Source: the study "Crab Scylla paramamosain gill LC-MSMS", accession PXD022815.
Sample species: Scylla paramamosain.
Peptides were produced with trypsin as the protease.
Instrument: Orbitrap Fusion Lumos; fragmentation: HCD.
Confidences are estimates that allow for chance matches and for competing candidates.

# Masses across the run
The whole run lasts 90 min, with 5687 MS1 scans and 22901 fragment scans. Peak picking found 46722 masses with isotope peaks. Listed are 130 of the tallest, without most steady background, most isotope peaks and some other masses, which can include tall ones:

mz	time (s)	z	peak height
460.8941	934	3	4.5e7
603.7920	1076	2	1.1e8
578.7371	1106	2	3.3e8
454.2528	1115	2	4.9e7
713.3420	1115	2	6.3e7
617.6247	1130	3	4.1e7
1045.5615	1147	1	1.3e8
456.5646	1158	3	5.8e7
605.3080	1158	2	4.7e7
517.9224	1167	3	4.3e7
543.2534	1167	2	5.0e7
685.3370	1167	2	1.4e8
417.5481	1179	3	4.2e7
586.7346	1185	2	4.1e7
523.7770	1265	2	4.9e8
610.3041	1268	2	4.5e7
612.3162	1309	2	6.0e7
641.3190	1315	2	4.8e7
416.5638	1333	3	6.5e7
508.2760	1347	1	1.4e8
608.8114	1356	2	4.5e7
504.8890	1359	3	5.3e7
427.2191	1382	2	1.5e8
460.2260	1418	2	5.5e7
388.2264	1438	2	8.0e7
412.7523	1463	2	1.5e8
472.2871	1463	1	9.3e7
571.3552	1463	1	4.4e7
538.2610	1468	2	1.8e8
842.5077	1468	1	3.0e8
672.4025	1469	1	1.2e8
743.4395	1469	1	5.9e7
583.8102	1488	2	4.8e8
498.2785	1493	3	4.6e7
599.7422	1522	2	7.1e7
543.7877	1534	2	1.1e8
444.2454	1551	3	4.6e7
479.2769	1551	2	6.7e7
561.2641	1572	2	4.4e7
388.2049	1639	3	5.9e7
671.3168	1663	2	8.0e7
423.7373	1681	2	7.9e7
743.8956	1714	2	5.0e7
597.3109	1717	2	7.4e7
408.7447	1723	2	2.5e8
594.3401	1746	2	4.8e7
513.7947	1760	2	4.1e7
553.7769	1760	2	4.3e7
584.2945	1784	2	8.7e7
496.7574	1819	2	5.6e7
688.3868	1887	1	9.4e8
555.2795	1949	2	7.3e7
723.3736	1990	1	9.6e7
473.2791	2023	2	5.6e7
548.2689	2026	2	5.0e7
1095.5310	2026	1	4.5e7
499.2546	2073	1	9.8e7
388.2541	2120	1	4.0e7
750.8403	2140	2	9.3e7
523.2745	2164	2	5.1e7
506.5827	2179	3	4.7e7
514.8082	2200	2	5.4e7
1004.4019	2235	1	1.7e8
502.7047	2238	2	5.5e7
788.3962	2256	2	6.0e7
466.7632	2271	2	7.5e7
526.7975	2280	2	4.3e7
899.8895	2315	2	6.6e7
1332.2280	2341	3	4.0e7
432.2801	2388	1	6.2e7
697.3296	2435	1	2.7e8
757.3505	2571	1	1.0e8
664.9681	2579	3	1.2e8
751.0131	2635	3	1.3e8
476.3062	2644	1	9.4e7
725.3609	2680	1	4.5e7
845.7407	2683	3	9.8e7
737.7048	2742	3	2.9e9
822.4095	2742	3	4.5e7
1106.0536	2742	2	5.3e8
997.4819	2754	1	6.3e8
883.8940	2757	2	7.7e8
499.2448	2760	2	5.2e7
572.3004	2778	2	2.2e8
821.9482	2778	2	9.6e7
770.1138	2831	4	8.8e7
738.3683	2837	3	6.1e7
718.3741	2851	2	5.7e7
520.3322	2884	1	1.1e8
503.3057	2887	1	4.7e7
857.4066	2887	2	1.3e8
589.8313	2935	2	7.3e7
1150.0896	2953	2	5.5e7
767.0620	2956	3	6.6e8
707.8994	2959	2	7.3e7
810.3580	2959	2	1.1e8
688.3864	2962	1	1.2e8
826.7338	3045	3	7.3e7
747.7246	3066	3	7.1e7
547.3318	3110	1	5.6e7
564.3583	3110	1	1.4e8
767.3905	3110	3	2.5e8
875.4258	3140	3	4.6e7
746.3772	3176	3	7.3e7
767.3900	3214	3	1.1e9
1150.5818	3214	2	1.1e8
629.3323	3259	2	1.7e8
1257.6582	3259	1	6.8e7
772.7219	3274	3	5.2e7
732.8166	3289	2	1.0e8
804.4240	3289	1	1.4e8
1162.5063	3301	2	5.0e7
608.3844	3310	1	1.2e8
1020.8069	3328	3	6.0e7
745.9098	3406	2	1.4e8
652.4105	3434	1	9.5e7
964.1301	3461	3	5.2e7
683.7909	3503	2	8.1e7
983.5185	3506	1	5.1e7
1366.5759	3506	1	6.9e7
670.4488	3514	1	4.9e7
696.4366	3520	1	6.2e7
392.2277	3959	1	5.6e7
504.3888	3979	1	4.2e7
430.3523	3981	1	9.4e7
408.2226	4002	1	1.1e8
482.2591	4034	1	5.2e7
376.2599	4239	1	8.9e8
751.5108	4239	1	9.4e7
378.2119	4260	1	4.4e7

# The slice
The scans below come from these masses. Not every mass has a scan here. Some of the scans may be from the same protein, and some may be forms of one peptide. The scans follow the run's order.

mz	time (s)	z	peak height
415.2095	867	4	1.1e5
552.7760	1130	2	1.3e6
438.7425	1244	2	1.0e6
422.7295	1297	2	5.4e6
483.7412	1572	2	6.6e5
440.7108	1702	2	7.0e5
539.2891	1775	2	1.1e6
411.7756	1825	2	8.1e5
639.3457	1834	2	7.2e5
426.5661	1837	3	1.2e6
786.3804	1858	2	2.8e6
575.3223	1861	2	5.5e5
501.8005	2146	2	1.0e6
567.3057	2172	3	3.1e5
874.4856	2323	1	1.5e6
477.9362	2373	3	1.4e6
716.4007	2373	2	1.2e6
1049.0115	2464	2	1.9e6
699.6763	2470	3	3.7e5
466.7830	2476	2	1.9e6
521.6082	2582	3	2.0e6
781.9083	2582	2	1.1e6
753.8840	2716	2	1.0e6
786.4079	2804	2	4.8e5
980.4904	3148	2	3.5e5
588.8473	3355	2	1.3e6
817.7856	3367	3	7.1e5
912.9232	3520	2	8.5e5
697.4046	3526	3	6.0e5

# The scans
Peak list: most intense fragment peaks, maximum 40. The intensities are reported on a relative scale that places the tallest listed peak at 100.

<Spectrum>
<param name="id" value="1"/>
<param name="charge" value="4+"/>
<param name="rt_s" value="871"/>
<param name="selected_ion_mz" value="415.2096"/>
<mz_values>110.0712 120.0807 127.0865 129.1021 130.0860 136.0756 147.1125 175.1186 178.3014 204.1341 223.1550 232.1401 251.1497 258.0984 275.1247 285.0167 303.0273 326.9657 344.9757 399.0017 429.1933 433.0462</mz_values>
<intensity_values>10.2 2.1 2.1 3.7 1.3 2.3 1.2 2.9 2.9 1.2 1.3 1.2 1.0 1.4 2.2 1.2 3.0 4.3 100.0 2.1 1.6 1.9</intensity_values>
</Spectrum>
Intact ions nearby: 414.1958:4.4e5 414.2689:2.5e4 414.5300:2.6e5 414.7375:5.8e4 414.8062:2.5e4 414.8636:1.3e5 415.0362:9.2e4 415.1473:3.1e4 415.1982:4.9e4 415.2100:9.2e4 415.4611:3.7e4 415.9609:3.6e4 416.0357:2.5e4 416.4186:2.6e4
Hits: {"HHFNSPHIIQNEGK": 0.90}
From: Peroxinectin (O3P69_008672, A0AAW0SLS0)
Explained peaks:
m/z 147.1125: y1
m/z 204.1341: y2
m/z 275.1247: b2
m/z 429.1933: b7(2+)
m/z 129.1021: y1-H2O
m/z 130.0860: y1-NH3
m/z 110.0712: Imm-H
m/z 120.0807: Imm-F

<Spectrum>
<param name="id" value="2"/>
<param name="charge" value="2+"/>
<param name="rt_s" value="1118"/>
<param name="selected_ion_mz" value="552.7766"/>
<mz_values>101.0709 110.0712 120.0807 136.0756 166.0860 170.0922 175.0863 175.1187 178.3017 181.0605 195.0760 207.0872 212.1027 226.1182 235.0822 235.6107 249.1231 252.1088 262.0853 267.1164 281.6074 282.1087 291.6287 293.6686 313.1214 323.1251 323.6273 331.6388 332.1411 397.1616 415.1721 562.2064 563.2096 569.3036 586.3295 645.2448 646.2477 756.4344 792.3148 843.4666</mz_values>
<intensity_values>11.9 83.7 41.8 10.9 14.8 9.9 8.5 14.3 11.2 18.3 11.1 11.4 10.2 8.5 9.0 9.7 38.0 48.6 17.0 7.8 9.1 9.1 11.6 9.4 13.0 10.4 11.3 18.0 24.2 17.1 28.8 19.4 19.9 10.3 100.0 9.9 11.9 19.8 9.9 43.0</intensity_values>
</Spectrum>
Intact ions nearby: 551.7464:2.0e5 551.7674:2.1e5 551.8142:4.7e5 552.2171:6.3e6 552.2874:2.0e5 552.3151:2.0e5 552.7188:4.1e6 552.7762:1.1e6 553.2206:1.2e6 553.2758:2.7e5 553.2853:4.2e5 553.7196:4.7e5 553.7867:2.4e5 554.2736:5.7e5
Hits: {"NM(+15.99)SGIPGAVSR": 0.90}
From: Mitochondrial ATP synthase F chain (O3P69_001614, A0AAW0V2Q0)
Explained peaks:
m/z 175.1187: y1
m/z 586.3295: y6
m/z 293.6686: y6(2+)
m/z 756.4344: y8
m/z 843.4666: y9
m/z 262.0853: b2
m/z 569.3036: y6-NH3
m/z 226.1182: internal PGA

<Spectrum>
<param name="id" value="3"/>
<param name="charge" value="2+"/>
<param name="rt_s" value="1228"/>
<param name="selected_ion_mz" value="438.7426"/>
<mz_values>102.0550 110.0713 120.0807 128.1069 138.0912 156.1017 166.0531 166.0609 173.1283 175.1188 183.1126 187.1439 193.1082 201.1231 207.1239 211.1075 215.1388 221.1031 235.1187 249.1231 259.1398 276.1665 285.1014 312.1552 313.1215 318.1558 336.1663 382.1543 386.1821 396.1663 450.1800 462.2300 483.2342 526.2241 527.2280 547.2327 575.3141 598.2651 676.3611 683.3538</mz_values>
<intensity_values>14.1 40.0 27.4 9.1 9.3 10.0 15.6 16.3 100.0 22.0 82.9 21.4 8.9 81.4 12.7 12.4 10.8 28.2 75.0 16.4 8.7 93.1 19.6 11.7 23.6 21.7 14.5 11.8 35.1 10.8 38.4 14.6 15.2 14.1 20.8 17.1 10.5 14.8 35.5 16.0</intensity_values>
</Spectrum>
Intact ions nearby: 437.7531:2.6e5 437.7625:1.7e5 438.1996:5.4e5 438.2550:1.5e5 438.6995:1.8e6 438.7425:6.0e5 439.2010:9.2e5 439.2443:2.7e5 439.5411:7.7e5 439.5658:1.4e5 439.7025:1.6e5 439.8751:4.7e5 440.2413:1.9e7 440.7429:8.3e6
Hits: {"SITLADTR": 0.99}
From: Enoyl-CoA hydratase domain-containing protein 3, mitochondrial (O3P69_009020, A0AAW0TSU6)
Explained peaks:
m/z 175.1188: y1
m/z 276.1665: y2
m/z 462.2300: y4
m/z 575.3141: y5
m/z 676.3611: y6
m/z 201.1231: b2
m/z 259.1398: y2-NH3
m/z 183.1126: b2-H2O
m/z 173.1283: a2
m/z 187.1439: internal IT-CO
m/z 215.1388: internal IT

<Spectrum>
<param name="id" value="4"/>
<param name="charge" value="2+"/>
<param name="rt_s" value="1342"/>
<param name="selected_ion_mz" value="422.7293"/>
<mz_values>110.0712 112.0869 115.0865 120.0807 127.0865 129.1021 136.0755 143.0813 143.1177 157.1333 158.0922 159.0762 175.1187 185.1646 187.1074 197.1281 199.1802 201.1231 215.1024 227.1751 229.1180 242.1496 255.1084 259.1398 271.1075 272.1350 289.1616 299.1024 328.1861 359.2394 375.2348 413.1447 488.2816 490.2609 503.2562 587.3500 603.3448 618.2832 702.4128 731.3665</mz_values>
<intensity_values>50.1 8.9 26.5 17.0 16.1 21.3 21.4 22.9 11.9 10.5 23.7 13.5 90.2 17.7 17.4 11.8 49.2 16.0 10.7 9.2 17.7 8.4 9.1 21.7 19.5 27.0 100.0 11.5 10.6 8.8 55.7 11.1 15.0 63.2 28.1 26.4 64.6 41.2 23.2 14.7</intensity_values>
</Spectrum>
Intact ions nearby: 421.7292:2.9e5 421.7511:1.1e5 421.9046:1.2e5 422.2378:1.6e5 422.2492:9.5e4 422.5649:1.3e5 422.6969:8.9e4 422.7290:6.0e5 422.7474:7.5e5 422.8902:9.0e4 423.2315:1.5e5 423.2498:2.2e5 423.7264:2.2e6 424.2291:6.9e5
Hits: {"LLDVDNR": 0.98}
From: Cytochrome c oxidase subunit 2 (COX2, C1KGZ2)
Explained peaks:
m/z 175.1187: y1
m/z 289.1616: y2
m/z 503.2562: y4
m/z 618.2832: y5
m/z 731.3665: y6
m/z 227.1751: b2
m/z 158.0922: y1-NH3
m/z 272.1350: y2-NH3
m/z 199.1802: a2
m/z 328.1861: internal LDV
m/z 112.0869: Imm-R-NH3

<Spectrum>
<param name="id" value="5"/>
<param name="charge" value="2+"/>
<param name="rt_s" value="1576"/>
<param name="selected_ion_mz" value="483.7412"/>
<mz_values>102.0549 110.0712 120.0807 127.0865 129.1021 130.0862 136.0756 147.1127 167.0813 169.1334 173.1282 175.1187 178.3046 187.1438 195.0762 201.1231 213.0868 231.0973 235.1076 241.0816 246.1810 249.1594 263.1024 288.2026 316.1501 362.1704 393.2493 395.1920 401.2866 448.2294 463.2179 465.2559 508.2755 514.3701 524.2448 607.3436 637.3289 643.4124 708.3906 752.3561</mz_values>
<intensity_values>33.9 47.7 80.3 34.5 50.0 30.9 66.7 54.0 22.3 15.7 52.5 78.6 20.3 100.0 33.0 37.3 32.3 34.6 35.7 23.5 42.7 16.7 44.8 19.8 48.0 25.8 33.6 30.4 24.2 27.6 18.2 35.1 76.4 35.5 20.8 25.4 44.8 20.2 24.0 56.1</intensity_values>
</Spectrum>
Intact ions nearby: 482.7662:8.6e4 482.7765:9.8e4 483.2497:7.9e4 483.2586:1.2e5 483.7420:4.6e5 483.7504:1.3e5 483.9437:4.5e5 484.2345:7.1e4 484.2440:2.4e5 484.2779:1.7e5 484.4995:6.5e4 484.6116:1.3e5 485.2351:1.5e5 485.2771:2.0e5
Hits: {"EETVDFVK": 0.99}
From: Proteasome subunit beta (O3P69_017839, A0AAW0TIU8)
Explained peaks:
m/z 147.1127: y1
m/z 246.1810: y2
m/z 393.2493: y3
m/z 508.2755: y4
m/z 607.3436: y5
m/z 708.3906: y6
m/z 129.1021: y1-H2O
m/z 130.0862: y1-NH3
m/z 241.0816: b2-H2O
m/z 102.0549: a1
m/z 231.0973: a2
m/z 316.1501: internal TVD
m/z 362.1704: internal VDF
m/z 463.2179: internal TVDF
m/z 120.0807: Imm-F

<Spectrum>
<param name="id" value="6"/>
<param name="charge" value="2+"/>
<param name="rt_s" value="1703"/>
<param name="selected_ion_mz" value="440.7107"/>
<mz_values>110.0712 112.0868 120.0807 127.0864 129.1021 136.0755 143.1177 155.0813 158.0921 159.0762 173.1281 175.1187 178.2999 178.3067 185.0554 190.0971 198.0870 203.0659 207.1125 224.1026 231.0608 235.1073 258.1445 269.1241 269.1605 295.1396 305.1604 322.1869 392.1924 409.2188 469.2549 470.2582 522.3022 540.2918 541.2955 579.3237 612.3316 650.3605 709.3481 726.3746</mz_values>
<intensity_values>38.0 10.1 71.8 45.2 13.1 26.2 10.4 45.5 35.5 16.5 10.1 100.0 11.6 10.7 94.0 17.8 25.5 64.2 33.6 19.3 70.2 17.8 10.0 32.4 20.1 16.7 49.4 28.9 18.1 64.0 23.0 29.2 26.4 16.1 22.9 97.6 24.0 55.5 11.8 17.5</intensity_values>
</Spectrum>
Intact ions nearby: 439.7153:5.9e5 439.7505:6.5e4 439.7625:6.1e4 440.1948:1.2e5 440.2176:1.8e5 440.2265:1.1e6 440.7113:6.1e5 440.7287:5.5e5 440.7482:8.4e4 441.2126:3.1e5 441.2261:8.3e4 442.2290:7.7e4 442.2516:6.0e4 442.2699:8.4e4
Hits: {"DDAGLSFR": 0.99}
From: thioredoxin-dependent peroxiredoxin (O3P69_005611, C1KC72)
Explained peaks:
m/z 175.1187: y1
m/z 322.1869: y2
m/z 409.2188: y3
m/z 522.3022: y4
m/z 579.3237: y5
m/z 650.3605: y6
m/z 231.0608: b2
m/z 158.0921: y1-NH3
m/z 305.1604: y2-NH3
m/z 392.1924: y3-NH3
m/z 203.0659: a2
m/z 207.1125: internal SF-CO
m/z 235.1073: internal SF
m/z 258.1445: internal GLS
m/z 112.0868: Imm-R-NH3
m/z 120.0807: Imm-F

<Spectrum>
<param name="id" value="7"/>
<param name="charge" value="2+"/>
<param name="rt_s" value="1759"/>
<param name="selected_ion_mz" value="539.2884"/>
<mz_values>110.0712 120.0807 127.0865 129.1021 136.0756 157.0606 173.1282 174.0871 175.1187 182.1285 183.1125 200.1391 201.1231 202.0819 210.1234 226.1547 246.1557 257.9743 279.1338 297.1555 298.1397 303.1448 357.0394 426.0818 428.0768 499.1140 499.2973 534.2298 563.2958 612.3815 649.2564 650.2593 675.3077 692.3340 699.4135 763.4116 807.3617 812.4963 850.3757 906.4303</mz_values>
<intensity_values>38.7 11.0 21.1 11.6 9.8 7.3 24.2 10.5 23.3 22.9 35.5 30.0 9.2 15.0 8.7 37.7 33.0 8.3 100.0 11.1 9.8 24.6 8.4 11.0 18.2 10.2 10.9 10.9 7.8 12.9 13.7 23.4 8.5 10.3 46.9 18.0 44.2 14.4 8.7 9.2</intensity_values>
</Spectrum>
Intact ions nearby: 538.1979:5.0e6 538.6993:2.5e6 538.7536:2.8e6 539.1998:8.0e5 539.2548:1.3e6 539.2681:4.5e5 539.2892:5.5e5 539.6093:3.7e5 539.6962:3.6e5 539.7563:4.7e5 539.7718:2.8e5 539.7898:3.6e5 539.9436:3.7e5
Hits: {"NSLSLQM(+15.99)LR": 0.90}
From: Enoyl-CoA hydratase domain-containing protein 3, mitochondrial (O3P69_009020, A0AAW0TSU6)
Explained peaks:
m/z 175.1187: y1
m/z 563.2958: y4
m/z 763.4116: y6
m/z 202.0819: b2
m/z 499.2973: y4-CH4SO
m/z 612.3815: y5-CH4SO
m/z 699.4135: y6-CH4SO
m/z 812.4963: y7-CH4SO
m/z 297.1555: b3-H2O
m/z 298.1397: b3-NH3
m/z 174.0871: a2

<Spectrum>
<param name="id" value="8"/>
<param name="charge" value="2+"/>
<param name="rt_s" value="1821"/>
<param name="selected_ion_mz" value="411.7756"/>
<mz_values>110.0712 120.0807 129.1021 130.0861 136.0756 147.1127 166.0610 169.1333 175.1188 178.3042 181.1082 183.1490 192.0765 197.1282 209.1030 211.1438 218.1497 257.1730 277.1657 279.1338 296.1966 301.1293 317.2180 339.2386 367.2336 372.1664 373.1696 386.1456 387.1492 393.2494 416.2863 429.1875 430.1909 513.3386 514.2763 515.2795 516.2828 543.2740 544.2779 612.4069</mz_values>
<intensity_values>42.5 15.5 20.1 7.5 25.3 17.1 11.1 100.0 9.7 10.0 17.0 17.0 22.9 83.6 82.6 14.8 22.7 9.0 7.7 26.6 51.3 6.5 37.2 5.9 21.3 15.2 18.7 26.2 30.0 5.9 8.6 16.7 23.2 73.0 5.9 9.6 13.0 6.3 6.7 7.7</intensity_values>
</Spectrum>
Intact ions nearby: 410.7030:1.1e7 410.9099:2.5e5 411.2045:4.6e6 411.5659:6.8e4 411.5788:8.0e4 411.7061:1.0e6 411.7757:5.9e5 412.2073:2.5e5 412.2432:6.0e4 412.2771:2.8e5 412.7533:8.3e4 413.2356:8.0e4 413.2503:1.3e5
Hits: {"LPVPVVAK": 0.99}
From: Enoyl-CoA hydratase domain-containing protein 3, mitochondrial (O3P69_009020, A0AAW0TSU6)
Explained peaks:
m/z 147.1127: y1
m/z 218.1497: y2
m/z 317.2180: y3
m/z 416.2863: y4
m/z 513.3386: y5
m/z 257.1730: y5(2+)
m/z 612.4069: y6
m/z 211.1438: b2
m/z 129.1021: y1-H2O
m/z 130.0861: y1-NH3
m/z 183.1490: a2
m/z 296.1966: internal VPV
m/z 367.2336: internal PVVA
m/z 393.2494: internal PVPV

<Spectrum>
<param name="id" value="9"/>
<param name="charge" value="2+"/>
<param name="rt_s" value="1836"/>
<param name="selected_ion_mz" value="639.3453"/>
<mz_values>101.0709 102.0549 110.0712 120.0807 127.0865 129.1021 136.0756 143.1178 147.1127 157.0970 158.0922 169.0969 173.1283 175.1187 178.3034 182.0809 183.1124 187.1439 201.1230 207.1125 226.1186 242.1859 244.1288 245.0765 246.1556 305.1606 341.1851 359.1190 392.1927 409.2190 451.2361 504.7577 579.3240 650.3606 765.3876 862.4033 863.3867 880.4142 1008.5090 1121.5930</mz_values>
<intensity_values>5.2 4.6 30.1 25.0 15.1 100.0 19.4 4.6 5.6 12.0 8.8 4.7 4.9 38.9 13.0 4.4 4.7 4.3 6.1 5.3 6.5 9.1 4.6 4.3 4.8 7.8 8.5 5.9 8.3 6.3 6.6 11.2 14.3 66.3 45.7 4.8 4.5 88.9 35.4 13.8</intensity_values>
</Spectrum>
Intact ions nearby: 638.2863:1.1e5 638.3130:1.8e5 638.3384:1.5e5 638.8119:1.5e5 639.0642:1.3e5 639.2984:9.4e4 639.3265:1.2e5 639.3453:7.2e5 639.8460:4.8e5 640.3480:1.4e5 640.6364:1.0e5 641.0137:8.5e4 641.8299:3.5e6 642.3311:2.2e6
Against scan 6, the neutral mass is about 397.27 Da heavier. Recurring here: scan 6's y1, y3, y5 and y6.
Hits: {"GVLKDDAGLSFR": 0.99}
From: thioredoxin-dependent peroxiredoxin (O3P69_005611, C1KC72)
Explained peaks:
m/z 175.1187: y1
m/z 409.2190: y3
m/z 579.3240: y5
m/z 650.3606: y6
m/z 765.3876: y7
m/z 880.4142: y8
m/z 1008.5090: y9
m/z 504.7577: y9(2+)
m/z 1121.5930: y10
m/z 157.0970: b2
m/z 158.0922: y1-NH3
m/z 305.1606: y2-NH3
m/z 392.1927: y3-NH3
m/z 862.4033: y8-H2O
m/z 863.3867: y8-NH3
m/z 341.1851: b7-H2O(2+)
m/z 129.1021: a2
m/z 242.1859: a3
m/z 173.1283: internal LS-CO
m/z 183.1124: internal LS-H2O
m/z 201.1230: internal LS
m/z 244.1288: internal KD
m/z 359.1190: internal DDAG
m/z 120.0807: Imm-F

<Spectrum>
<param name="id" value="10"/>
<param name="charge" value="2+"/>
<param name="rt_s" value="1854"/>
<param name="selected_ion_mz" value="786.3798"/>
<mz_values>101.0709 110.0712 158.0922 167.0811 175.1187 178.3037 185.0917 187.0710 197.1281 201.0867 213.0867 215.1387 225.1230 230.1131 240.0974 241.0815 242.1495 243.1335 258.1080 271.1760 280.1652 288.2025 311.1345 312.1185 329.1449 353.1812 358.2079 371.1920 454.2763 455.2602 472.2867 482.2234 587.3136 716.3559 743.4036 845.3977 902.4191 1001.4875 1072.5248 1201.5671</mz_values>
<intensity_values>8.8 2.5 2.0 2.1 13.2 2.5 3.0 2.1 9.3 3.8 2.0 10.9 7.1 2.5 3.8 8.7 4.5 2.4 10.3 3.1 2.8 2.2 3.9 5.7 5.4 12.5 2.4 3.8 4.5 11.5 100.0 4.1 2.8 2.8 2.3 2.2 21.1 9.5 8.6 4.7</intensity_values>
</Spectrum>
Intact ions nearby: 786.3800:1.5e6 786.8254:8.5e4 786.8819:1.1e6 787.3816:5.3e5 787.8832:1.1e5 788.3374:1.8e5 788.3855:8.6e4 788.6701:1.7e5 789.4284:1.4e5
Hits: {"ELQEAVGEEDPSLR": 0.99}
From: Enoyl-CoA hydratase domain-containing protein 3, mitochondrial (O3P69_009020, A0AAW0TSU6)
Explained peaks:
m/z 175.1187: y1
m/z 288.2025: y2
m/z 472.2867: y4
m/z 587.3136: y5
m/z 716.3559: y6
m/z 845.3977: y7
m/z 902.4191: y8
m/z 1001.4875: y9
m/z 1072.5248: y10
m/z 1201.5671: y11
m/z 243.1335: b2
m/z 371.1920: b3
m/z 158.0922: y1-NH3
m/z 271.1760: y2-NH3
m/z 358.2079: y3-NH3
m/z 454.2763: y4-H2O
m/z 455.2602: y4-NH3
m/z 225.1230: b2-H2O
m/z 353.1812: b3-H2O
m/z 482.2234: b4-H2O
m/z 215.1387: a2
m/z 167.0811: internal PS-H2O
m/z 185.0917: internal PS
m/z 187.0710: internal GE
m/z 201.0867: internal EA
m/z 213.0867: internal DP
m/z 230.1131: internal QE-CO
m/z 240.0974: internal QE-H2O
m/z 242.1495: internal LQ
m/z 258.1080: internal QE
m/z 311.1345: internal QEA-H2O
m/z 329.1449: internal QEA
m/z 101.0709: Imm-Q

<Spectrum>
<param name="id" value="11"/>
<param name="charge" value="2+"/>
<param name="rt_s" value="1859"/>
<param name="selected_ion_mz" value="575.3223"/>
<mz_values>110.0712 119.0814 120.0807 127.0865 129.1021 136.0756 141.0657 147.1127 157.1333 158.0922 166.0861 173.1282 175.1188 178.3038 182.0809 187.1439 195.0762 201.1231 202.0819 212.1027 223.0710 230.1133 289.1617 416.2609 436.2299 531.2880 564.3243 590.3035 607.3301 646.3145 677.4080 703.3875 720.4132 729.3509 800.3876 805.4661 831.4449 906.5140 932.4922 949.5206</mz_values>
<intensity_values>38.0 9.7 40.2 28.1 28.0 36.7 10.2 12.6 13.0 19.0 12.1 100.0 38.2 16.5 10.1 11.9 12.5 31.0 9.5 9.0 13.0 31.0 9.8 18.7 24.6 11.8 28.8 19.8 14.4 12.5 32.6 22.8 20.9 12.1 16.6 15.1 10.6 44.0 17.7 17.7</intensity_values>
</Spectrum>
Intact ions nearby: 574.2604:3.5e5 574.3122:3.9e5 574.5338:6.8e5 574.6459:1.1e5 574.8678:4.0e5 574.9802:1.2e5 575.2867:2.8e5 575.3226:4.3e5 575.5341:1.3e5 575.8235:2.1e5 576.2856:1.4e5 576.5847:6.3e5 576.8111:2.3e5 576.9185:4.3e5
Hits: {"SITQIK(+43.01)FNR": 0.90}
From: Eukaryotic translation initiation factor 3 subunit I (O3P69_009502, A0AAW0SVH6)
Explained peaks:
m/z 175.1188: y1
m/z 289.1617: y2
m/z 436.2299: y3
m/z 607.3301: y4
m/z 720.4132: y5
m/z 949.5206: y7
m/z 201.1231: b2
m/z 158.0922: y1-NH3
m/z 590.3035: y4-NH3
m/z 703.3875: y5-NH3
m/z 831.4449: y6-NH3
m/z 932.4922: y7-NH3
m/z 173.1282: a2
m/z 212.1027: internal TQ-H2O
m/z 230.1133: internal TQ
m/z 120.0807: Imm-F

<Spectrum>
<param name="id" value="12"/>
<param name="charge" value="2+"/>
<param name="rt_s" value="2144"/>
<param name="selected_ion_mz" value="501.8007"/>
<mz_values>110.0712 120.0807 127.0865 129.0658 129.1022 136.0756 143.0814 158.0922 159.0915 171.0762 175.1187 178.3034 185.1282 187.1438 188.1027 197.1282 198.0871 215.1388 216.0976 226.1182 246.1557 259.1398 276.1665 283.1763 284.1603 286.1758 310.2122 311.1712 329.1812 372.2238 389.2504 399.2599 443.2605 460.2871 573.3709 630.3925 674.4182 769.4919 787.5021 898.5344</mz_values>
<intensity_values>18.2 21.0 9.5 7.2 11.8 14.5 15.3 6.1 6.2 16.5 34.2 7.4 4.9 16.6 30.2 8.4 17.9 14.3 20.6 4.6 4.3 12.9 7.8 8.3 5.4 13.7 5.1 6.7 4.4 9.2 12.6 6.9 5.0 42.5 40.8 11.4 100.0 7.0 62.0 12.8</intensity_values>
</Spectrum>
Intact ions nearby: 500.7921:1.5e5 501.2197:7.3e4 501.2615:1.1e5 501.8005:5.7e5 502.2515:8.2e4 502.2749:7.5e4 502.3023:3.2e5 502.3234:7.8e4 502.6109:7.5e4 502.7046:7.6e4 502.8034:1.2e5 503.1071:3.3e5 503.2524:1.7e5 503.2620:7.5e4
Hits: {"NTLTLALTR": 0.99}
From: Proteasome subunit beta (O3P69_017839, A0AAW0TIU8)
Explained peaks:
m/z 175.1187: y1
m/z 276.1665: y2
m/z 389.2504: y3
m/z 460.2871: y4
m/z 573.3709: y5
m/z 674.4182: y6
m/z 787.5021: y7
m/z 216.0976: b2
m/z 329.1812: b3
m/z 158.0922: y1-NH3
m/z 259.1398: y2-NH3
m/z 372.2238: y3-NH3
m/z 443.2605: y4-NH3
m/z 769.4919: y7-H2O
m/z 198.0871: b2-H2O
m/z 311.1712: b3-H2O
m/z 188.1027: a2
m/z 185.1282: internal LA
m/z 187.1438: internal TL-CO
m/z 197.1282: internal TL-H2O
m/z 215.1388: internal TL
m/z 286.1758: internal TLA
m/z 399.2599: internal LTLA

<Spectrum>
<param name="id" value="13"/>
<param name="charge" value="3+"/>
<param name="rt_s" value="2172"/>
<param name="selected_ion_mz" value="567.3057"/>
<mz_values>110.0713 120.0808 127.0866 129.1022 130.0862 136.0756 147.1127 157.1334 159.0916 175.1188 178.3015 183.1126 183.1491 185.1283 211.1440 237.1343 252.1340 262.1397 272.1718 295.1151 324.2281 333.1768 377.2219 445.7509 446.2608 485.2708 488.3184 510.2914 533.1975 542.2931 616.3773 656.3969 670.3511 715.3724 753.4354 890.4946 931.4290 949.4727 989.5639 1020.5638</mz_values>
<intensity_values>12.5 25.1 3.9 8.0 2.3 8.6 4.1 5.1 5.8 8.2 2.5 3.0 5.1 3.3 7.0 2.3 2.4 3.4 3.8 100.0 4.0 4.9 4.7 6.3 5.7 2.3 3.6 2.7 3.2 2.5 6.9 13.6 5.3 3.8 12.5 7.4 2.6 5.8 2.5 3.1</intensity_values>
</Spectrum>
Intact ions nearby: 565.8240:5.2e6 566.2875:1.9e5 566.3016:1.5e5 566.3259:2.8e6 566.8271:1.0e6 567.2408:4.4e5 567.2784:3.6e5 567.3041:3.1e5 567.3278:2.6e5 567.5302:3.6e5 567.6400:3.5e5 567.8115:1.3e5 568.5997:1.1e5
Hits: {"KEGGLGQM(+15.99)NIPLLADK": 0.90}
From: thioredoxin-dependent peroxiredoxin (O3P69_005611, C1KC72)
Explained peaks:
m/z 147.1127: y1
m/z 262.1397: y2
m/z 333.1768: y3
m/z 446.2608: y4
m/z 656.3969: y6
m/z 485.2708: b5
m/z 542.2931: b6
m/z 670.3511: b7
m/z 931.4290: b9
m/z 129.1022: y1-H2O
m/z 130.0862: y1-NH3

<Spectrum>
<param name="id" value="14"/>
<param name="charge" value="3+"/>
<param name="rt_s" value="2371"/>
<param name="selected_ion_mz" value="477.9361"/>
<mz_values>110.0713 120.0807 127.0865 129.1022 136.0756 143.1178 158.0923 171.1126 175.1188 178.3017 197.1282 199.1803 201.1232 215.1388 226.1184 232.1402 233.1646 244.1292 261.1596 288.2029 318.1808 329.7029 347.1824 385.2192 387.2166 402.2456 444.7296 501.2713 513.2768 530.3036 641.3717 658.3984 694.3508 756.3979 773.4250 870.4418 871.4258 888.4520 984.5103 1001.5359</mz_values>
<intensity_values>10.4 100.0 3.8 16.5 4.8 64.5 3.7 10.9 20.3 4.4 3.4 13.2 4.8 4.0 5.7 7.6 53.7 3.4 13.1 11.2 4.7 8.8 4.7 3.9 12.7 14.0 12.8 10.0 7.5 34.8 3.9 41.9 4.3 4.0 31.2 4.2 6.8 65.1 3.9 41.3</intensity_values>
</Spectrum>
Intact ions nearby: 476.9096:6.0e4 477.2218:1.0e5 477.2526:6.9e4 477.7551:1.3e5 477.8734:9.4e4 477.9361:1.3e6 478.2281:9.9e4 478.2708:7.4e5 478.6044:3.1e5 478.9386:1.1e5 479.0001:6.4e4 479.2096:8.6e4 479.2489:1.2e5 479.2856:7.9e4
Hits: {"GLFIIDDKQNLR": 0.99}
From: thioredoxin-dependent peroxiredoxin (O3P69_005611, C1KC72)
Explained peaks:
m/z 175.1188: y1
m/z 288.2029: y2
m/z 402.2456: y3
m/z 530.3036: y4
m/z 658.3984: y5
m/z 329.7029: y5(2+)
m/z 773.4250: y6
m/z 387.2166: y6(2+)
m/z 888.4520: y7
m/z 444.7296: y7(2+)
m/z 1001.5359: y8
m/z 501.2713: y8(2+)
m/z 171.1126: b2
m/z 318.1808: b3
m/z 158.0923: y1-NH3
m/z 385.2192: y3-NH3
m/z 513.2768: y4-NH3
m/z 870.4418: y7-H2O
m/z 871.4258: y7-NH3
m/z 984.5103: y8-NH3
m/z 756.3979: b7-H2O
m/z 143.1178: a2
m/z 233.1646: internal LF-CO
m/z 244.1292: internal DK
m/z 261.1596: internal LF
m/z 120.0807: Imm-F

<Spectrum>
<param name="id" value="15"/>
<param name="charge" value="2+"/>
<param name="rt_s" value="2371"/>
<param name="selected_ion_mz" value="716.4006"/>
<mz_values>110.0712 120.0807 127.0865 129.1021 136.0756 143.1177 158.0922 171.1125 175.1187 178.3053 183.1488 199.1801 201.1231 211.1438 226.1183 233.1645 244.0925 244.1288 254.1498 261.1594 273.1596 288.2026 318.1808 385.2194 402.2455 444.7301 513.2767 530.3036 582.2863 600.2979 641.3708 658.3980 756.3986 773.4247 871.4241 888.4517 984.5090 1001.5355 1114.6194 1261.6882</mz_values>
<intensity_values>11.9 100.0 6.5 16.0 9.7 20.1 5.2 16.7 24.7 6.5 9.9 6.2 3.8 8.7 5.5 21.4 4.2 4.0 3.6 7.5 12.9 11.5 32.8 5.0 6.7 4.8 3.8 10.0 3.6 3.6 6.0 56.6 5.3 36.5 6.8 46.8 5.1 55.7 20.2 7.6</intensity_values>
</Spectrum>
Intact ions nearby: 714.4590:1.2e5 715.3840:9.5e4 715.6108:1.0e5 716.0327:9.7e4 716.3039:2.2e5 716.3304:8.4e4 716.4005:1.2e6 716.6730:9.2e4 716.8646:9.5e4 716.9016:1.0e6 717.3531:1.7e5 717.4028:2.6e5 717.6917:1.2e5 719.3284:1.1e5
The same neutral mass as scan 14, in a different charge state and at about the same time. Recurring here: scan 14's y2, y3, y4, y5, y6, y7, y7(2+) and y8.
Hits: {"GLFIIDDKQNLR": 0.99}
From: thioredoxin-dependent peroxiredoxin (O3P69_005611, C1KC72)
Explained peaks:
m/z 175.1187: y1
m/z 288.2026: y2
m/z 402.2455: y3
m/z 530.3036: y4
m/z 658.3980: y5
m/z 773.4247: y6
m/z 888.4517: y7
m/z 444.7301: y7(2+)
m/z 1001.5355: y8
m/z 1114.6194: y9
m/z 1261.6882: y10
m/z 171.1125: b2
m/z 318.1808: b3
m/z 158.0922: y1-NH3
m/z 385.2194: y3-NH3
m/z 513.2767: y4-NH3
m/z 871.4241: y7-NH3
m/z 984.5090: y8-NH3
m/z 641.3708: b6-H2O
m/z 756.3986: b7-H2O
m/z 143.1177: a2
m/z 233.1645: internal LF-CO
m/z 244.1288: internal DK
m/z 261.1594: internal LF
m/z 120.0807: Imm-F

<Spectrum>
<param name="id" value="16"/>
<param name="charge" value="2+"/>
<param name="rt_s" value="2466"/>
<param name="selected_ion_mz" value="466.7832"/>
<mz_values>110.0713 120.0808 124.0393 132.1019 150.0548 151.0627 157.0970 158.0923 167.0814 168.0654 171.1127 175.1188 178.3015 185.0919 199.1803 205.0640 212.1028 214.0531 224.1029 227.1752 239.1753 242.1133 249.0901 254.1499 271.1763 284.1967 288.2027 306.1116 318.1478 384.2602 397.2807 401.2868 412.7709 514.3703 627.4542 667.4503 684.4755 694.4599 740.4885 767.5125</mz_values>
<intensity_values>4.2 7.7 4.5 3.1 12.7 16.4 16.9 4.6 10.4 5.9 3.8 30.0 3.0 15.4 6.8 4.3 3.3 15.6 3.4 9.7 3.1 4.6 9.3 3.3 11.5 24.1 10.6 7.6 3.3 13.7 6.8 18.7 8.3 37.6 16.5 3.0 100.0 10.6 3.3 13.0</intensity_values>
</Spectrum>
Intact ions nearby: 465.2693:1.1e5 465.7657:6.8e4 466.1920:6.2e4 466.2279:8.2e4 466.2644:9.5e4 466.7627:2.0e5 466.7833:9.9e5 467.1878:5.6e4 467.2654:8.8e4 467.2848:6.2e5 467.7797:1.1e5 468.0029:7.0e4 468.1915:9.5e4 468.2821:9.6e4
Hits: {"TM(+15.99)GLLLLR": 0.99}
From: Sm protein B (O3P69_005576, A0AAW0U874)
Explained peaks:
m/z 175.1188: y1
m/z 288.2027: y2
m/z 401.2868: y3
m/z 514.3703: y4
m/z 627.4542: y5
m/z 684.4755: y6
m/z 249.0901: b2
m/z 306.1116: b3
m/z 158.0923: y1-NH3
m/z 271.1763: y2-NH3
m/z 384.2602: y3-NH3
m/z 667.4503: y6-NH3
m/z 767.5125: y7-CH4SO
m/z 185.0919: b2-CH4SO
m/z 242.1133: b3-CH4SO
m/z 171.1127: internal GL
m/z 199.1803: internal LL-CO
m/z 205.0640: internal M(+15.99)G
m/z 227.1752: internal LL
m/z 284.1967: internal GLL
m/z 318.1478: internal M(+15.99)GL
m/z 397.2807: internal GLLL

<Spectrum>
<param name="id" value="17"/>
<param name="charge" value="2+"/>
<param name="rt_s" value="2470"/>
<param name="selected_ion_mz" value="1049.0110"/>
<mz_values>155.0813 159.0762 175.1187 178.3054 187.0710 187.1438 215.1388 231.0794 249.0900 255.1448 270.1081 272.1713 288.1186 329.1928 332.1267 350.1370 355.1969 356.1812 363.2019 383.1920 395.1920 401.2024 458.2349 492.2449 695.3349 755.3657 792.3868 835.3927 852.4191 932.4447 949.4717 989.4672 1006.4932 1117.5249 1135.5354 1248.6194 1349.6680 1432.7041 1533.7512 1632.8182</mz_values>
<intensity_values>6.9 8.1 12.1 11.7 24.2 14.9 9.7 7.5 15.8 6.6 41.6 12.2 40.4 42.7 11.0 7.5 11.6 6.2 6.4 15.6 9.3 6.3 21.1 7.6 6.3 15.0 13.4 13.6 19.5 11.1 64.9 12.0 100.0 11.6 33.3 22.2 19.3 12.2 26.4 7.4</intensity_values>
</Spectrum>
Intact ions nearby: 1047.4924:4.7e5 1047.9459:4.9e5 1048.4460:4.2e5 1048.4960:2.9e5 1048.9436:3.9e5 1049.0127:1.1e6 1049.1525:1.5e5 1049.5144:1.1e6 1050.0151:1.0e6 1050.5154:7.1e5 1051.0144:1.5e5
Hits: {"GETIVTM(+15.99)TLEGPPPAEEGPR": 0.99}
From: Sm protein B (O3P69_005576, A0AAW0U874)
Explained peaks:
m/z 175.1187: y1
m/z 272.1713: y2
m/z 329.1928: y3
m/z 458.2349: y4
m/z 755.3657: y7
m/z 852.4191: y8
m/z 949.4717: y9
m/z 1006.4932: y10
m/z 1135.5354: y11
m/z 1248.6194: y12
m/z 1349.6680: y13
m/z 187.0710: b2
m/z 288.1186: b3
m/z 401.2024: b4
m/z 255.1448: y2-NH3
m/z 835.3927: y8-NH3
m/z 932.4447: y9-NH3
m/z 989.4672: y10-NH3
m/z 1117.5249: y11-H2O
m/z 1432.7041: y14-CH4SO
m/z 1533.7512: y15-CH4SO
m/z 1632.8182: y16-CH4SO
m/z 270.1081: b3-H2O
m/z 383.1920: b4-H2O
m/z 159.0762: a2
m/z 155.0813: internal GP
m/z 187.1438: internal TI-CO
m/z 215.1388: internal TI
m/z 231.0794: internal TM(+15.99)-H2O
m/z 249.0900: internal TM(+15.99)
m/z 332.1267: internal TM(+15.99)T-H2O
m/z 350.1370: internal TM(+15.99)T
m/z 363.2019: internal PPPA
m/z 395.1920: internal PPAE
m/z 492.2449: internal PPPAE

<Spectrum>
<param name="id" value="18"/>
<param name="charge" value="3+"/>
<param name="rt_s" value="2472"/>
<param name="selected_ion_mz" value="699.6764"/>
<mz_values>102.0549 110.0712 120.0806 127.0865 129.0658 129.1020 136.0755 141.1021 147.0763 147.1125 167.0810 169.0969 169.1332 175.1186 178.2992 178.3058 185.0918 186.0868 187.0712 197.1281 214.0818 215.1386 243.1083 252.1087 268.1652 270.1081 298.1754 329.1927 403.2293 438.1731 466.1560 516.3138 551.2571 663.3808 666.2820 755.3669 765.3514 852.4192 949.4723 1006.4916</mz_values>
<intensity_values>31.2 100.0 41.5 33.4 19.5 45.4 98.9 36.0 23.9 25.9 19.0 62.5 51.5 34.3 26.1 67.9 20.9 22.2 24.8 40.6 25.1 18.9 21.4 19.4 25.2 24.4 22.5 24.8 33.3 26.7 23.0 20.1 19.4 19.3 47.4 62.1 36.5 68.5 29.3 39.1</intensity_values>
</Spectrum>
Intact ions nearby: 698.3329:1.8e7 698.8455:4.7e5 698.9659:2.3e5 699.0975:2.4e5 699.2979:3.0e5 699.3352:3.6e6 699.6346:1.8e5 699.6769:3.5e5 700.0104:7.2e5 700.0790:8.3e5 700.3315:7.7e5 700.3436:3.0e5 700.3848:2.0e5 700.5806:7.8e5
Same neutral mass as scan 17, at another charge and at about the same time. Shared peaks include scan 17's b2, y1, y3, y7, y8, y9 and y10.
Hits: {"GETIVTM(+15.99)TLEGPPPAEEGPR": 0.90}
From: Sm protein B (O3P69_005576, A0AAW0U874)
Explained peaks:
m/z 175.1186: y1
m/z 329.1927: y3
m/z 755.3669: y7
m/z 852.4192: y8
m/z 949.4723: y9
m/z 1006.4916: y10
m/z 187.0712: b2
m/z 270.1081: b3-H2O
m/z 102.0549: Imm-E

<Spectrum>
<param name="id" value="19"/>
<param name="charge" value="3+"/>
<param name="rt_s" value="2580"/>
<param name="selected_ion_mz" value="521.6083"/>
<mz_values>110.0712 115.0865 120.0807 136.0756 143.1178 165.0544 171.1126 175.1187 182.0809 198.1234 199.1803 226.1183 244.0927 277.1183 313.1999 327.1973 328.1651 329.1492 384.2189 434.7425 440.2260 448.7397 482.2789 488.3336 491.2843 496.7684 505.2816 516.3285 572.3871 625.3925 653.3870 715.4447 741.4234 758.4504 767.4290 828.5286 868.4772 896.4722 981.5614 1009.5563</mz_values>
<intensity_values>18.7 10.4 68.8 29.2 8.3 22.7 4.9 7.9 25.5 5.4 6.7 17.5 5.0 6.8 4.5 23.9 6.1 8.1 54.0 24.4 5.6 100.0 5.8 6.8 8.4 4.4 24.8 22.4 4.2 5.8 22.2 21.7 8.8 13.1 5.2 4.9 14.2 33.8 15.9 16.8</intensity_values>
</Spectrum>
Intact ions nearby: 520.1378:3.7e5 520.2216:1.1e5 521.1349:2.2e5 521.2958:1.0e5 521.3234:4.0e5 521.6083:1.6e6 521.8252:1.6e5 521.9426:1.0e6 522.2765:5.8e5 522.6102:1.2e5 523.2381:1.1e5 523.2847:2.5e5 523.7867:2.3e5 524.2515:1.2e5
Hits: {"RVFLHNELPQFY": 0.99}
From: Proteasome subunit beta (O3P69_017839, A0AAW0TIU8)
Explained peaks:
m/z 182.0809: y1
m/z 329.1492: y2
m/z 516.3285: b4
m/z 653.3870: b5
m/z 327.1973: b5(2+)
m/z 767.4290: b6
m/z 384.2189: b6(2+)
m/z 896.4722: b7
m/z 448.7397: b7(2+)
m/z 1009.5563: b8
m/z 505.2816: b8(2+)
m/z 120.0807: b2-NH3(2+)
m/z 440.2260: b7-NH3(2+)
m/z 496.7684: b8-NH3(2+)
m/z 488.3336: a4
m/z 625.3925: a5
m/z 868.4772: a7
m/z 981.5614: a8
m/z 198.1234: internal PQ-CO
m/z 226.1183: internal PQ
m/z 244.0927: internal NE
m/z 110.0712: Imm-H
m/z 136.0756: Imm-Y

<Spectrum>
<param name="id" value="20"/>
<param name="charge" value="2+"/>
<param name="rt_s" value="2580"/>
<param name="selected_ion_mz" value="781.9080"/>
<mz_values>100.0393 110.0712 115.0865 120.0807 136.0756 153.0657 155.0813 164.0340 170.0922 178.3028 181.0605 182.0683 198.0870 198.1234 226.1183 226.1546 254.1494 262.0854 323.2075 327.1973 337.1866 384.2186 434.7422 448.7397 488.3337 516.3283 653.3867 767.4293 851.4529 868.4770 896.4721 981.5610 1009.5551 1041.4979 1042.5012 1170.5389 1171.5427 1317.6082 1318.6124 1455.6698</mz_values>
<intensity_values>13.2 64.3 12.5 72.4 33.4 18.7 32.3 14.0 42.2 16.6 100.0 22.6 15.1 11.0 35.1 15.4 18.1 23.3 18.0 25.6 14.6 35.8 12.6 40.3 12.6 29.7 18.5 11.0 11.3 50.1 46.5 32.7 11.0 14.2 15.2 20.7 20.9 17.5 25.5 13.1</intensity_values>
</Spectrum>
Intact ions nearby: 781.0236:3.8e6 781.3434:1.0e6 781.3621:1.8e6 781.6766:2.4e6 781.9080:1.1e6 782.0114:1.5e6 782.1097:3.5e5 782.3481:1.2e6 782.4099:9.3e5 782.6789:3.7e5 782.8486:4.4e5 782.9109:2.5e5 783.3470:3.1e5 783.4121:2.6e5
The same neutral mass as scan 19, in a different charge state and at about the same time. The peaks in common include that scan's b4, b5, b6, b6(2+), b7, b7(2+) and b8.
Hits: {"RVFLHNELPQFY": 0.75}
From: Proteasome subunit beta (O3P69_017839, A0AAW0TIU8), if the peptide is right
Explained peaks:
m/z 516.3283: b4
m/z 653.3867: b5
m/z 767.4293: b6
m/z 384.2186: b6(2+)
m/z 896.4721: b7
m/z 448.7397: b7(2+)
m/z 1009.5551: b8
m/z 488.3337: a4
m/z 868.4770: a7
m/z 981.5610: a8
m/z 110.0712: Imm-H
m/z 120.0807: Imm-F
m/z 136.0756: Imm-Y

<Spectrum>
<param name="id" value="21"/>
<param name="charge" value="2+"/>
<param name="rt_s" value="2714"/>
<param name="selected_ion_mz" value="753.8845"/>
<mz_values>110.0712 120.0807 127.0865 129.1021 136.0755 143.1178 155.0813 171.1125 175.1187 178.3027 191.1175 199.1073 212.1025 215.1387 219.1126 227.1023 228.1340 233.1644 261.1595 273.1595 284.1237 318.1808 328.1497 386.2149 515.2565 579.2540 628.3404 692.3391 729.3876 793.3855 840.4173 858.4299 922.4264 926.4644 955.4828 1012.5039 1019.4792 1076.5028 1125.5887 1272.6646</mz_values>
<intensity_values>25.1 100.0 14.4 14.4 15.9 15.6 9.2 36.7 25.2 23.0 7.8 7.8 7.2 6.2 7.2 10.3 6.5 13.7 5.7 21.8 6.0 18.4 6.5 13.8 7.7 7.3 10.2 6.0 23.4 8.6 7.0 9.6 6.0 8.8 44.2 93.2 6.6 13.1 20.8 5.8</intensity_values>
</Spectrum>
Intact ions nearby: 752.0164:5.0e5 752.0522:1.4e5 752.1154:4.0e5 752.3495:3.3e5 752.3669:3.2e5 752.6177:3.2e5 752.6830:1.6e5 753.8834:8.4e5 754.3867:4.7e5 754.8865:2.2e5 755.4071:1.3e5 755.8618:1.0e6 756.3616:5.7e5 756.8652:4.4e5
Hits: {"VAFLGPETLEM(+15.99)QR": 0.99}
From: Serine-threonine kinase receptor-associated protein (O3P69_005648, A0AAW0UBI7)
Explained peaks:
m/z 175.1187: y1
m/z 579.2540: y4
m/z 692.3391: y5
m/z 793.3855: y6
m/z 922.4264: y7
m/z 1019.4792: y8
m/z 1076.5028: y9
m/z 171.1125: b2
m/z 318.1808: b3
m/z 386.2149: y3-CH4SO
m/z 515.2565: y4-CH4SO
m/z 628.3404: y5-CH4SO
m/z 729.3876: y6-CH4SO
m/z 858.4299: y7-CH4SO
m/z 955.4828: y8-CH4SO
m/z 1012.5039: y9-CH4SO
m/z 1125.5887: y10-CH4SO
m/z 1272.6646: y11-CH4SO
m/z 143.1178: a2
m/z 284.1237: internal GPE
m/z 328.1497: internal PET
m/z 120.0807: Imm-F

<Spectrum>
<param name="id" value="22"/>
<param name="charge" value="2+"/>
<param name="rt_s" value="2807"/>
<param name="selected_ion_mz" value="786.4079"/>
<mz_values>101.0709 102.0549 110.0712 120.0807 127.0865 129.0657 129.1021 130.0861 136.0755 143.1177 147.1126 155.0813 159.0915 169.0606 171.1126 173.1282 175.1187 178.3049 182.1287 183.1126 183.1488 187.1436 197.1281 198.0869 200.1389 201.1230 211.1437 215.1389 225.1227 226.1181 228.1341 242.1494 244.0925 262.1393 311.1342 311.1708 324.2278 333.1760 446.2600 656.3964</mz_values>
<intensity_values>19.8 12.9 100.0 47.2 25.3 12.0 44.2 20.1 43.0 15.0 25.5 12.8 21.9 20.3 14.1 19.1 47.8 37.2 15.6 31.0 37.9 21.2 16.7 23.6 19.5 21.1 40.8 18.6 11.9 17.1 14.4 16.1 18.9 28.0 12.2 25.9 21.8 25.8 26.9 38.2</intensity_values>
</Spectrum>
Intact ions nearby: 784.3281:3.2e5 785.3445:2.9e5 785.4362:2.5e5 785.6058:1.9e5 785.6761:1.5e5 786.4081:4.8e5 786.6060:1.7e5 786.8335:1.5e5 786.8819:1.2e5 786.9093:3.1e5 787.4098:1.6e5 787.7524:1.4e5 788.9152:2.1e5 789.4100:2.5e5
Compared with scan 13, this peptide measures about 128.09 Da lighter. Shared peaks include that scan's y1, y2, y3, y4 and y6.
Hits: {"EGGLGQM(+15.99)NIPLLADK": 0.90}
From: thioredoxin-dependent peroxiredoxin (O3P69_005611, C1KC72)
Explained peaks:
m/z 147.1126: y1
m/z 262.1393: y2
m/z 333.1760: y3
m/z 446.2600: y4
m/z 656.3964: y6
m/z 244.0925: b3
m/z 129.1021: y1-H2O
m/z 130.0861: y1-NH3
m/z 169.0606: b2-H2O
m/z 102.0549: a1
m/z 228.1341: internal GGL
m/z 324.2278: internal IPL
m/z 101.0709: Imm-Q

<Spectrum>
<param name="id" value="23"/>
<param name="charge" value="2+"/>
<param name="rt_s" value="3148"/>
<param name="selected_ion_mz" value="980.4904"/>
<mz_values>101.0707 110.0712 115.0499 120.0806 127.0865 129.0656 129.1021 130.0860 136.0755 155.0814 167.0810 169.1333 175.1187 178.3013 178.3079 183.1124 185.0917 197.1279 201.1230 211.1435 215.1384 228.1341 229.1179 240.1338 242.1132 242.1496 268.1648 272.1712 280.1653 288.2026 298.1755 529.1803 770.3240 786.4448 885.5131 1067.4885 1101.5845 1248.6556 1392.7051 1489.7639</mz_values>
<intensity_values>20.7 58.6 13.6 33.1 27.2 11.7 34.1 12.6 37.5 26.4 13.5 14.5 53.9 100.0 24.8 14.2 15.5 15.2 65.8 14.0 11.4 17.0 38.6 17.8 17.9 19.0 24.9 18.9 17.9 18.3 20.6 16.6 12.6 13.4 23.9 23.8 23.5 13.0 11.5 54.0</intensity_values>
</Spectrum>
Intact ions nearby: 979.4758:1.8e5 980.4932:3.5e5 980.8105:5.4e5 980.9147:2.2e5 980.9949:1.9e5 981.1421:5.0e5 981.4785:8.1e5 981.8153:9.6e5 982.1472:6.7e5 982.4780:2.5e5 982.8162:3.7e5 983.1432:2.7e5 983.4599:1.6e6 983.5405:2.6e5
Hits: {"DLGGQPGSFSEVQLQEIR": 0.99}
From: Peroxinectin (O3P69_008672, A0AAW0SLS0)
Explained peaks:
m/z 175.1187: y1
m/z 288.2026: y2
m/z 786.4448: y6
m/z 885.5131: y7
m/z 1101.5845: y9
m/z 1248.6556: y10
m/z 1392.7051: y12
m/z 1489.7639: y13
m/z 229.1179: b2
m/z 201.1230: a2
m/z 228.1341: internal LGG
m/z 242.1132: internal PGS
m/z 101.0707: Imm-Q
m/z 120.0806: Imm-F

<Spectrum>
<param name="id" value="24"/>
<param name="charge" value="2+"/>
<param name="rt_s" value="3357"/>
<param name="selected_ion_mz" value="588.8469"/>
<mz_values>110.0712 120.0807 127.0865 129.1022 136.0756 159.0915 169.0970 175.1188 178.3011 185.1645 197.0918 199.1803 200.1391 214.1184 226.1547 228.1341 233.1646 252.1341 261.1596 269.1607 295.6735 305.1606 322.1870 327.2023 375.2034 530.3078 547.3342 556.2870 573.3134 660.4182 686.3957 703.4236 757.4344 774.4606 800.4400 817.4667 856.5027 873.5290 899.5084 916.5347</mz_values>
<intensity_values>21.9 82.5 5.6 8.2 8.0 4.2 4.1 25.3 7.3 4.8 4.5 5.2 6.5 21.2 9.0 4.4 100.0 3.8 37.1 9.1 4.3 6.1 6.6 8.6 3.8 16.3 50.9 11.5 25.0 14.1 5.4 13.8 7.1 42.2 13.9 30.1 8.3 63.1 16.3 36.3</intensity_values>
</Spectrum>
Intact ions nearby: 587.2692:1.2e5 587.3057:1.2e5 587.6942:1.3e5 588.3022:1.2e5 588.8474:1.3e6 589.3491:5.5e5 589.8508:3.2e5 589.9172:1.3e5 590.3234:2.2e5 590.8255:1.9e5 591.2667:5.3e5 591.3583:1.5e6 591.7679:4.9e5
Hits: {"FIVNLPK(+43.01)FR": 0.50}
From: Proteasome subunit beta (O3P69_002124, A0AAW0V606), if the peptide is right
Explained peaks:
m/z 175.1188: y1
m/z 322.1870: y2
m/z 295.6735: y4(2+)
m/z 703.4236: y5
m/z 817.4667: y6
m/z 916.5347: y7
m/z 261.1596: b2
m/z 305.1606: y2-NH3
m/z 573.3134: y4-NH3
m/z 686.3957: y5-NH3
m/z 800.4400: y6-NH3
m/z 899.5084: y7-NH3
m/z 233.1646: a2
m/z 200.1391: internal NL-CO
m/z 214.1184: internal VN
m/z 228.1341: internal NL
m/z 269.1607: internal PK(+43.01)
m/z 327.2023: internal IVN
m/z 120.0807: Imm-F

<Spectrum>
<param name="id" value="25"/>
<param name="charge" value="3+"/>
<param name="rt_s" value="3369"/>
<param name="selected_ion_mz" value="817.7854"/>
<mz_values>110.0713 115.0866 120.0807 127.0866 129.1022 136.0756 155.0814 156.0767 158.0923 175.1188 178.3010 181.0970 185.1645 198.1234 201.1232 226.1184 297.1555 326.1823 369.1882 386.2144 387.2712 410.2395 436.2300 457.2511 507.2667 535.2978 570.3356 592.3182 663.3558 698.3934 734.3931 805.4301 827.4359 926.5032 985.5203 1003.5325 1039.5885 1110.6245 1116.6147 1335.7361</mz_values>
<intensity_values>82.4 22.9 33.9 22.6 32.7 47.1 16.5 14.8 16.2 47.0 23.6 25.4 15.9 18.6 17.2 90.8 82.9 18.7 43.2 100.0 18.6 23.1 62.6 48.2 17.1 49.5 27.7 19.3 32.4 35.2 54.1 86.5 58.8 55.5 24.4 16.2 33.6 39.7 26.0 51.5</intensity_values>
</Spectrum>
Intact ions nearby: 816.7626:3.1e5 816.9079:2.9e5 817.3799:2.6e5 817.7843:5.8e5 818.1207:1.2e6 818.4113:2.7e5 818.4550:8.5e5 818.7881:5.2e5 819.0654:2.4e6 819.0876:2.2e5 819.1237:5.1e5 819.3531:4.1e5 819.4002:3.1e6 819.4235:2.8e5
Hits: {"NAIHVGAAAPTLPQALVEQLAPGGR": 0.99}
From: Protein-L-isoaspartate(D-aspartate) O-methyltransferase (O3P69_009961, A0AAW0SNN8)
Explained peaks:
m/z 175.1188: y1
m/z 386.2144: y4
m/z 457.2511: y5
m/z 570.3356: y6
m/z 698.3934: y7
m/z 827.4359: y8
m/z 926.5032: y9
m/z 1039.5885: y10
m/z 1110.6245: y11
m/z 1335.7361: y13
m/z 436.2300: b4
m/z 535.2978: b5
m/z 592.3182: b6
m/z 663.3558: b7
m/z 734.3931: b8
m/z 805.4301: b9
m/z 1003.5325: b11
m/z 1116.6147: b12
m/z 369.1882: y4-NH3
m/z 985.5203: b11-H2O
m/z 158.0923: a2
m/z 127.0866: internal PG-CO
m/z 155.0814: internal PG
m/z 198.1234: internal PQ-CO
m/z 226.1184: internal PQ
m/z 297.1555: internal PQA
m/z 410.2395: internal LPQA
m/z 110.0713: Imm-H

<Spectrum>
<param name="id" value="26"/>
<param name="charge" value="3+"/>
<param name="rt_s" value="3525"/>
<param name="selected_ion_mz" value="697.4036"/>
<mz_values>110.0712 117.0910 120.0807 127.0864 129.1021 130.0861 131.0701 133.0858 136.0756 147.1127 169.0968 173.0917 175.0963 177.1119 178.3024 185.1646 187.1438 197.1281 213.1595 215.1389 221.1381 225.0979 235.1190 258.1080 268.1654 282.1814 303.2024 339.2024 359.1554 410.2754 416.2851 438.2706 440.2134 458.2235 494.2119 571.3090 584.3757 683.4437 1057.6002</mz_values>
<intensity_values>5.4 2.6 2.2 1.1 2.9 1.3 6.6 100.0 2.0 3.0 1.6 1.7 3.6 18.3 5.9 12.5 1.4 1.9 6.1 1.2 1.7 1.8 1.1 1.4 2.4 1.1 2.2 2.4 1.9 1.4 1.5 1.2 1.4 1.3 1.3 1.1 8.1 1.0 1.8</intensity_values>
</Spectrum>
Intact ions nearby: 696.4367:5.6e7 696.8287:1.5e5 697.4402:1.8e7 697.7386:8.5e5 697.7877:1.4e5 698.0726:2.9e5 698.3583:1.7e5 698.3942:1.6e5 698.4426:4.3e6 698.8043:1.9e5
Hits: {"IVITAADVIHSWTVPALGVK": 0.90}
From: Cytochrome c oxidase subunit 2 (COX2, C1KGZ2)
Explained peaks:
m/z 147.1127: y1
m/z 303.2024: y3
m/z 416.2851: y4
m/z 584.3757: y6
m/z 683.4437: y7
m/z 1057.6002: y10
m/z 213.1595: b2
m/z 129.1021: y1-H2O
m/z 130.0861: y1-NH3
m/z 185.1646: a2
m/z 110.0712: Imm-H

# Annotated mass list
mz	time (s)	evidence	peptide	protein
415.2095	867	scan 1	HHFNSPHIIQNEGK	Peroxinectin (A0AAW0SLS0)
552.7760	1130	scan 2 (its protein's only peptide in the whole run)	NM(+15.99)SGIPGAVSR	Mitochondrial ATP synthase F chain (A0AAW0V2Q0) (rests on one peptide)
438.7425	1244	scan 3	SITLADTR	Enoyl-CoA hydratase domain-containing protein 3, mitochondrial (A0AAW0TSU6)
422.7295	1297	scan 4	LLDVDNR	COX2
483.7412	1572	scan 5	EETVDFVK	Proteasome subunit beta (A0AAW0TIU8)
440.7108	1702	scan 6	DDAGLSFR	thioredoxin-dependent peroxiredoxin (C1KC72)
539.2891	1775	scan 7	NSLSLQM(+15.99)LR	Enoyl-CoA hydratase domain-containing protein 3, mitochondrial (A0AAW0TSU6)
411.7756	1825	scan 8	LPVPVVAK	Enoyl-CoA hydratase domain-containing protein 3, mitochondrial (A0AAW0TSU6)
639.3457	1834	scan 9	GVLKDDAGLSFR	thioredoxin-dependent peroxiredoxin (C1KC72)
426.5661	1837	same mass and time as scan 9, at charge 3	GVLKDDAGLSFR	thioredoxin-dependent peroxiredoxin (C1KC72)
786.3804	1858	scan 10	ELQEAVGEEDPSLR	Enoyl-CoA hydratase domain-containing protein 3, mitochondrial (A0AAW0TSU6)
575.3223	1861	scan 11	SITQIK(+43.01)FNR	Eukaryotic translation initiation factor 3 subunit I (A0AAW0SVH6)
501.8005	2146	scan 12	NTLTLALTR	Proteasome subunit beta (A0AAW0TIU8)
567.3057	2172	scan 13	KEGGLGQM(+15.99)NIPLLADK	thioredoxin-dependent peroxiredoxin (C1KC72)
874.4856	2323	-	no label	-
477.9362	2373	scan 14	GLFIIDDKQNLR	thioredoxin-dependent peroxiredoxin (C1KC72)
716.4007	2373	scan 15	GLFIIDDKQNLR	thioredoxin-dependent peroxiredoxin (C1KC72)
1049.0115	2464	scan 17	GETIVTM(+15.99)TLEGPPPAEEGPR	Sm protein B (A0AAW0U874)
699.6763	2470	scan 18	GETIVTM(+15.99)TLEGPPPAEEGPR	Sm protein B (A0AAW0U874)
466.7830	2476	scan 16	TM(+15.99)GLLLLR	Sm protein B (A0AAW0U874)
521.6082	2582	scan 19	RVFLHNELPQFY	Proteasome subunit beta (A0AAW0TIU8)
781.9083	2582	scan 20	RVFLHNELPQFY (uncertain)	Proteasome subunit beta (A0AAW0TIU8), if the peptide is right
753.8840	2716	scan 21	VAFLGPETLEM(+15.99)QR	Serine-threonine kinase receptor-associated protein (A0AAW0UBI7)
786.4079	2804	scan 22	EGGLGQM(+15.99)NIPLLADK	thioredoxin-dependent peroxiredoxin (C1KC72)
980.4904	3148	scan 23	DLGGQPGSFSEVQLQEIR	Peroxinectin (A0AAW0SLS0)
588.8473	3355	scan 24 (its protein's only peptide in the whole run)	FIVNLPK(+43.01)FR (uncertain)	Proteasome subunit beta (A0AAW0V606), if the peptide is right (rests on one peptide)
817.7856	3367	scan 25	NAIHVGAAAPTLPQALVEQLAPGGR	Protein-L-isoaspartate(D-aspartate) O-methyltransferase (A0AAW0SNN8)
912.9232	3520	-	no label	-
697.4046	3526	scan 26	IVITAADVIHSWTVPALGVK	COX2

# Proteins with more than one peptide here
- Scans 1 and 23: 2 peptides of Peroxinectin (O3P69_008672, A0AAW0SLS0). These scans cover residues 585-598 and 735-752 of its 803 residues.
- Scans 3, 7, 8 and 10: 4 peptides of Enoyl-CoA hydratase domain-containing protein 3, mitochondrial (O3P69_009020, A0AAW0TSU6). These scans cover residues 72-79, 82-104 and 150-157 of its 315 residues.
- Scans 4 and 26: 2 peptides of Cytochrome c oxidase subunit 2 (COX2, C1KGZ2). These scans cover residues 135-141 and 152-171 of its 228 residues.
- Scans 5, 12 and 19: 3 peptides of Proteasome subunit beta (O3P69_017839, A0AAW0TIU8). These scans cover residues 183-199 and 220-231 of its 233 residues. Scan 20 may belong here too.
- Scans 6, 9, 13, 14, 15 and 22: 5 peptides of thioredoxin-dependent peroxiredoxin (O3P69_005611, C1KC72). These scans cover residues 92-107 and 116-139 of its 198 residues.
- Scans 16, 17 and 18: 2 peptides of Sm protein B (O3P69_005576, A0AAW0U874). These scans cover residues 167-194 of its 295 residues.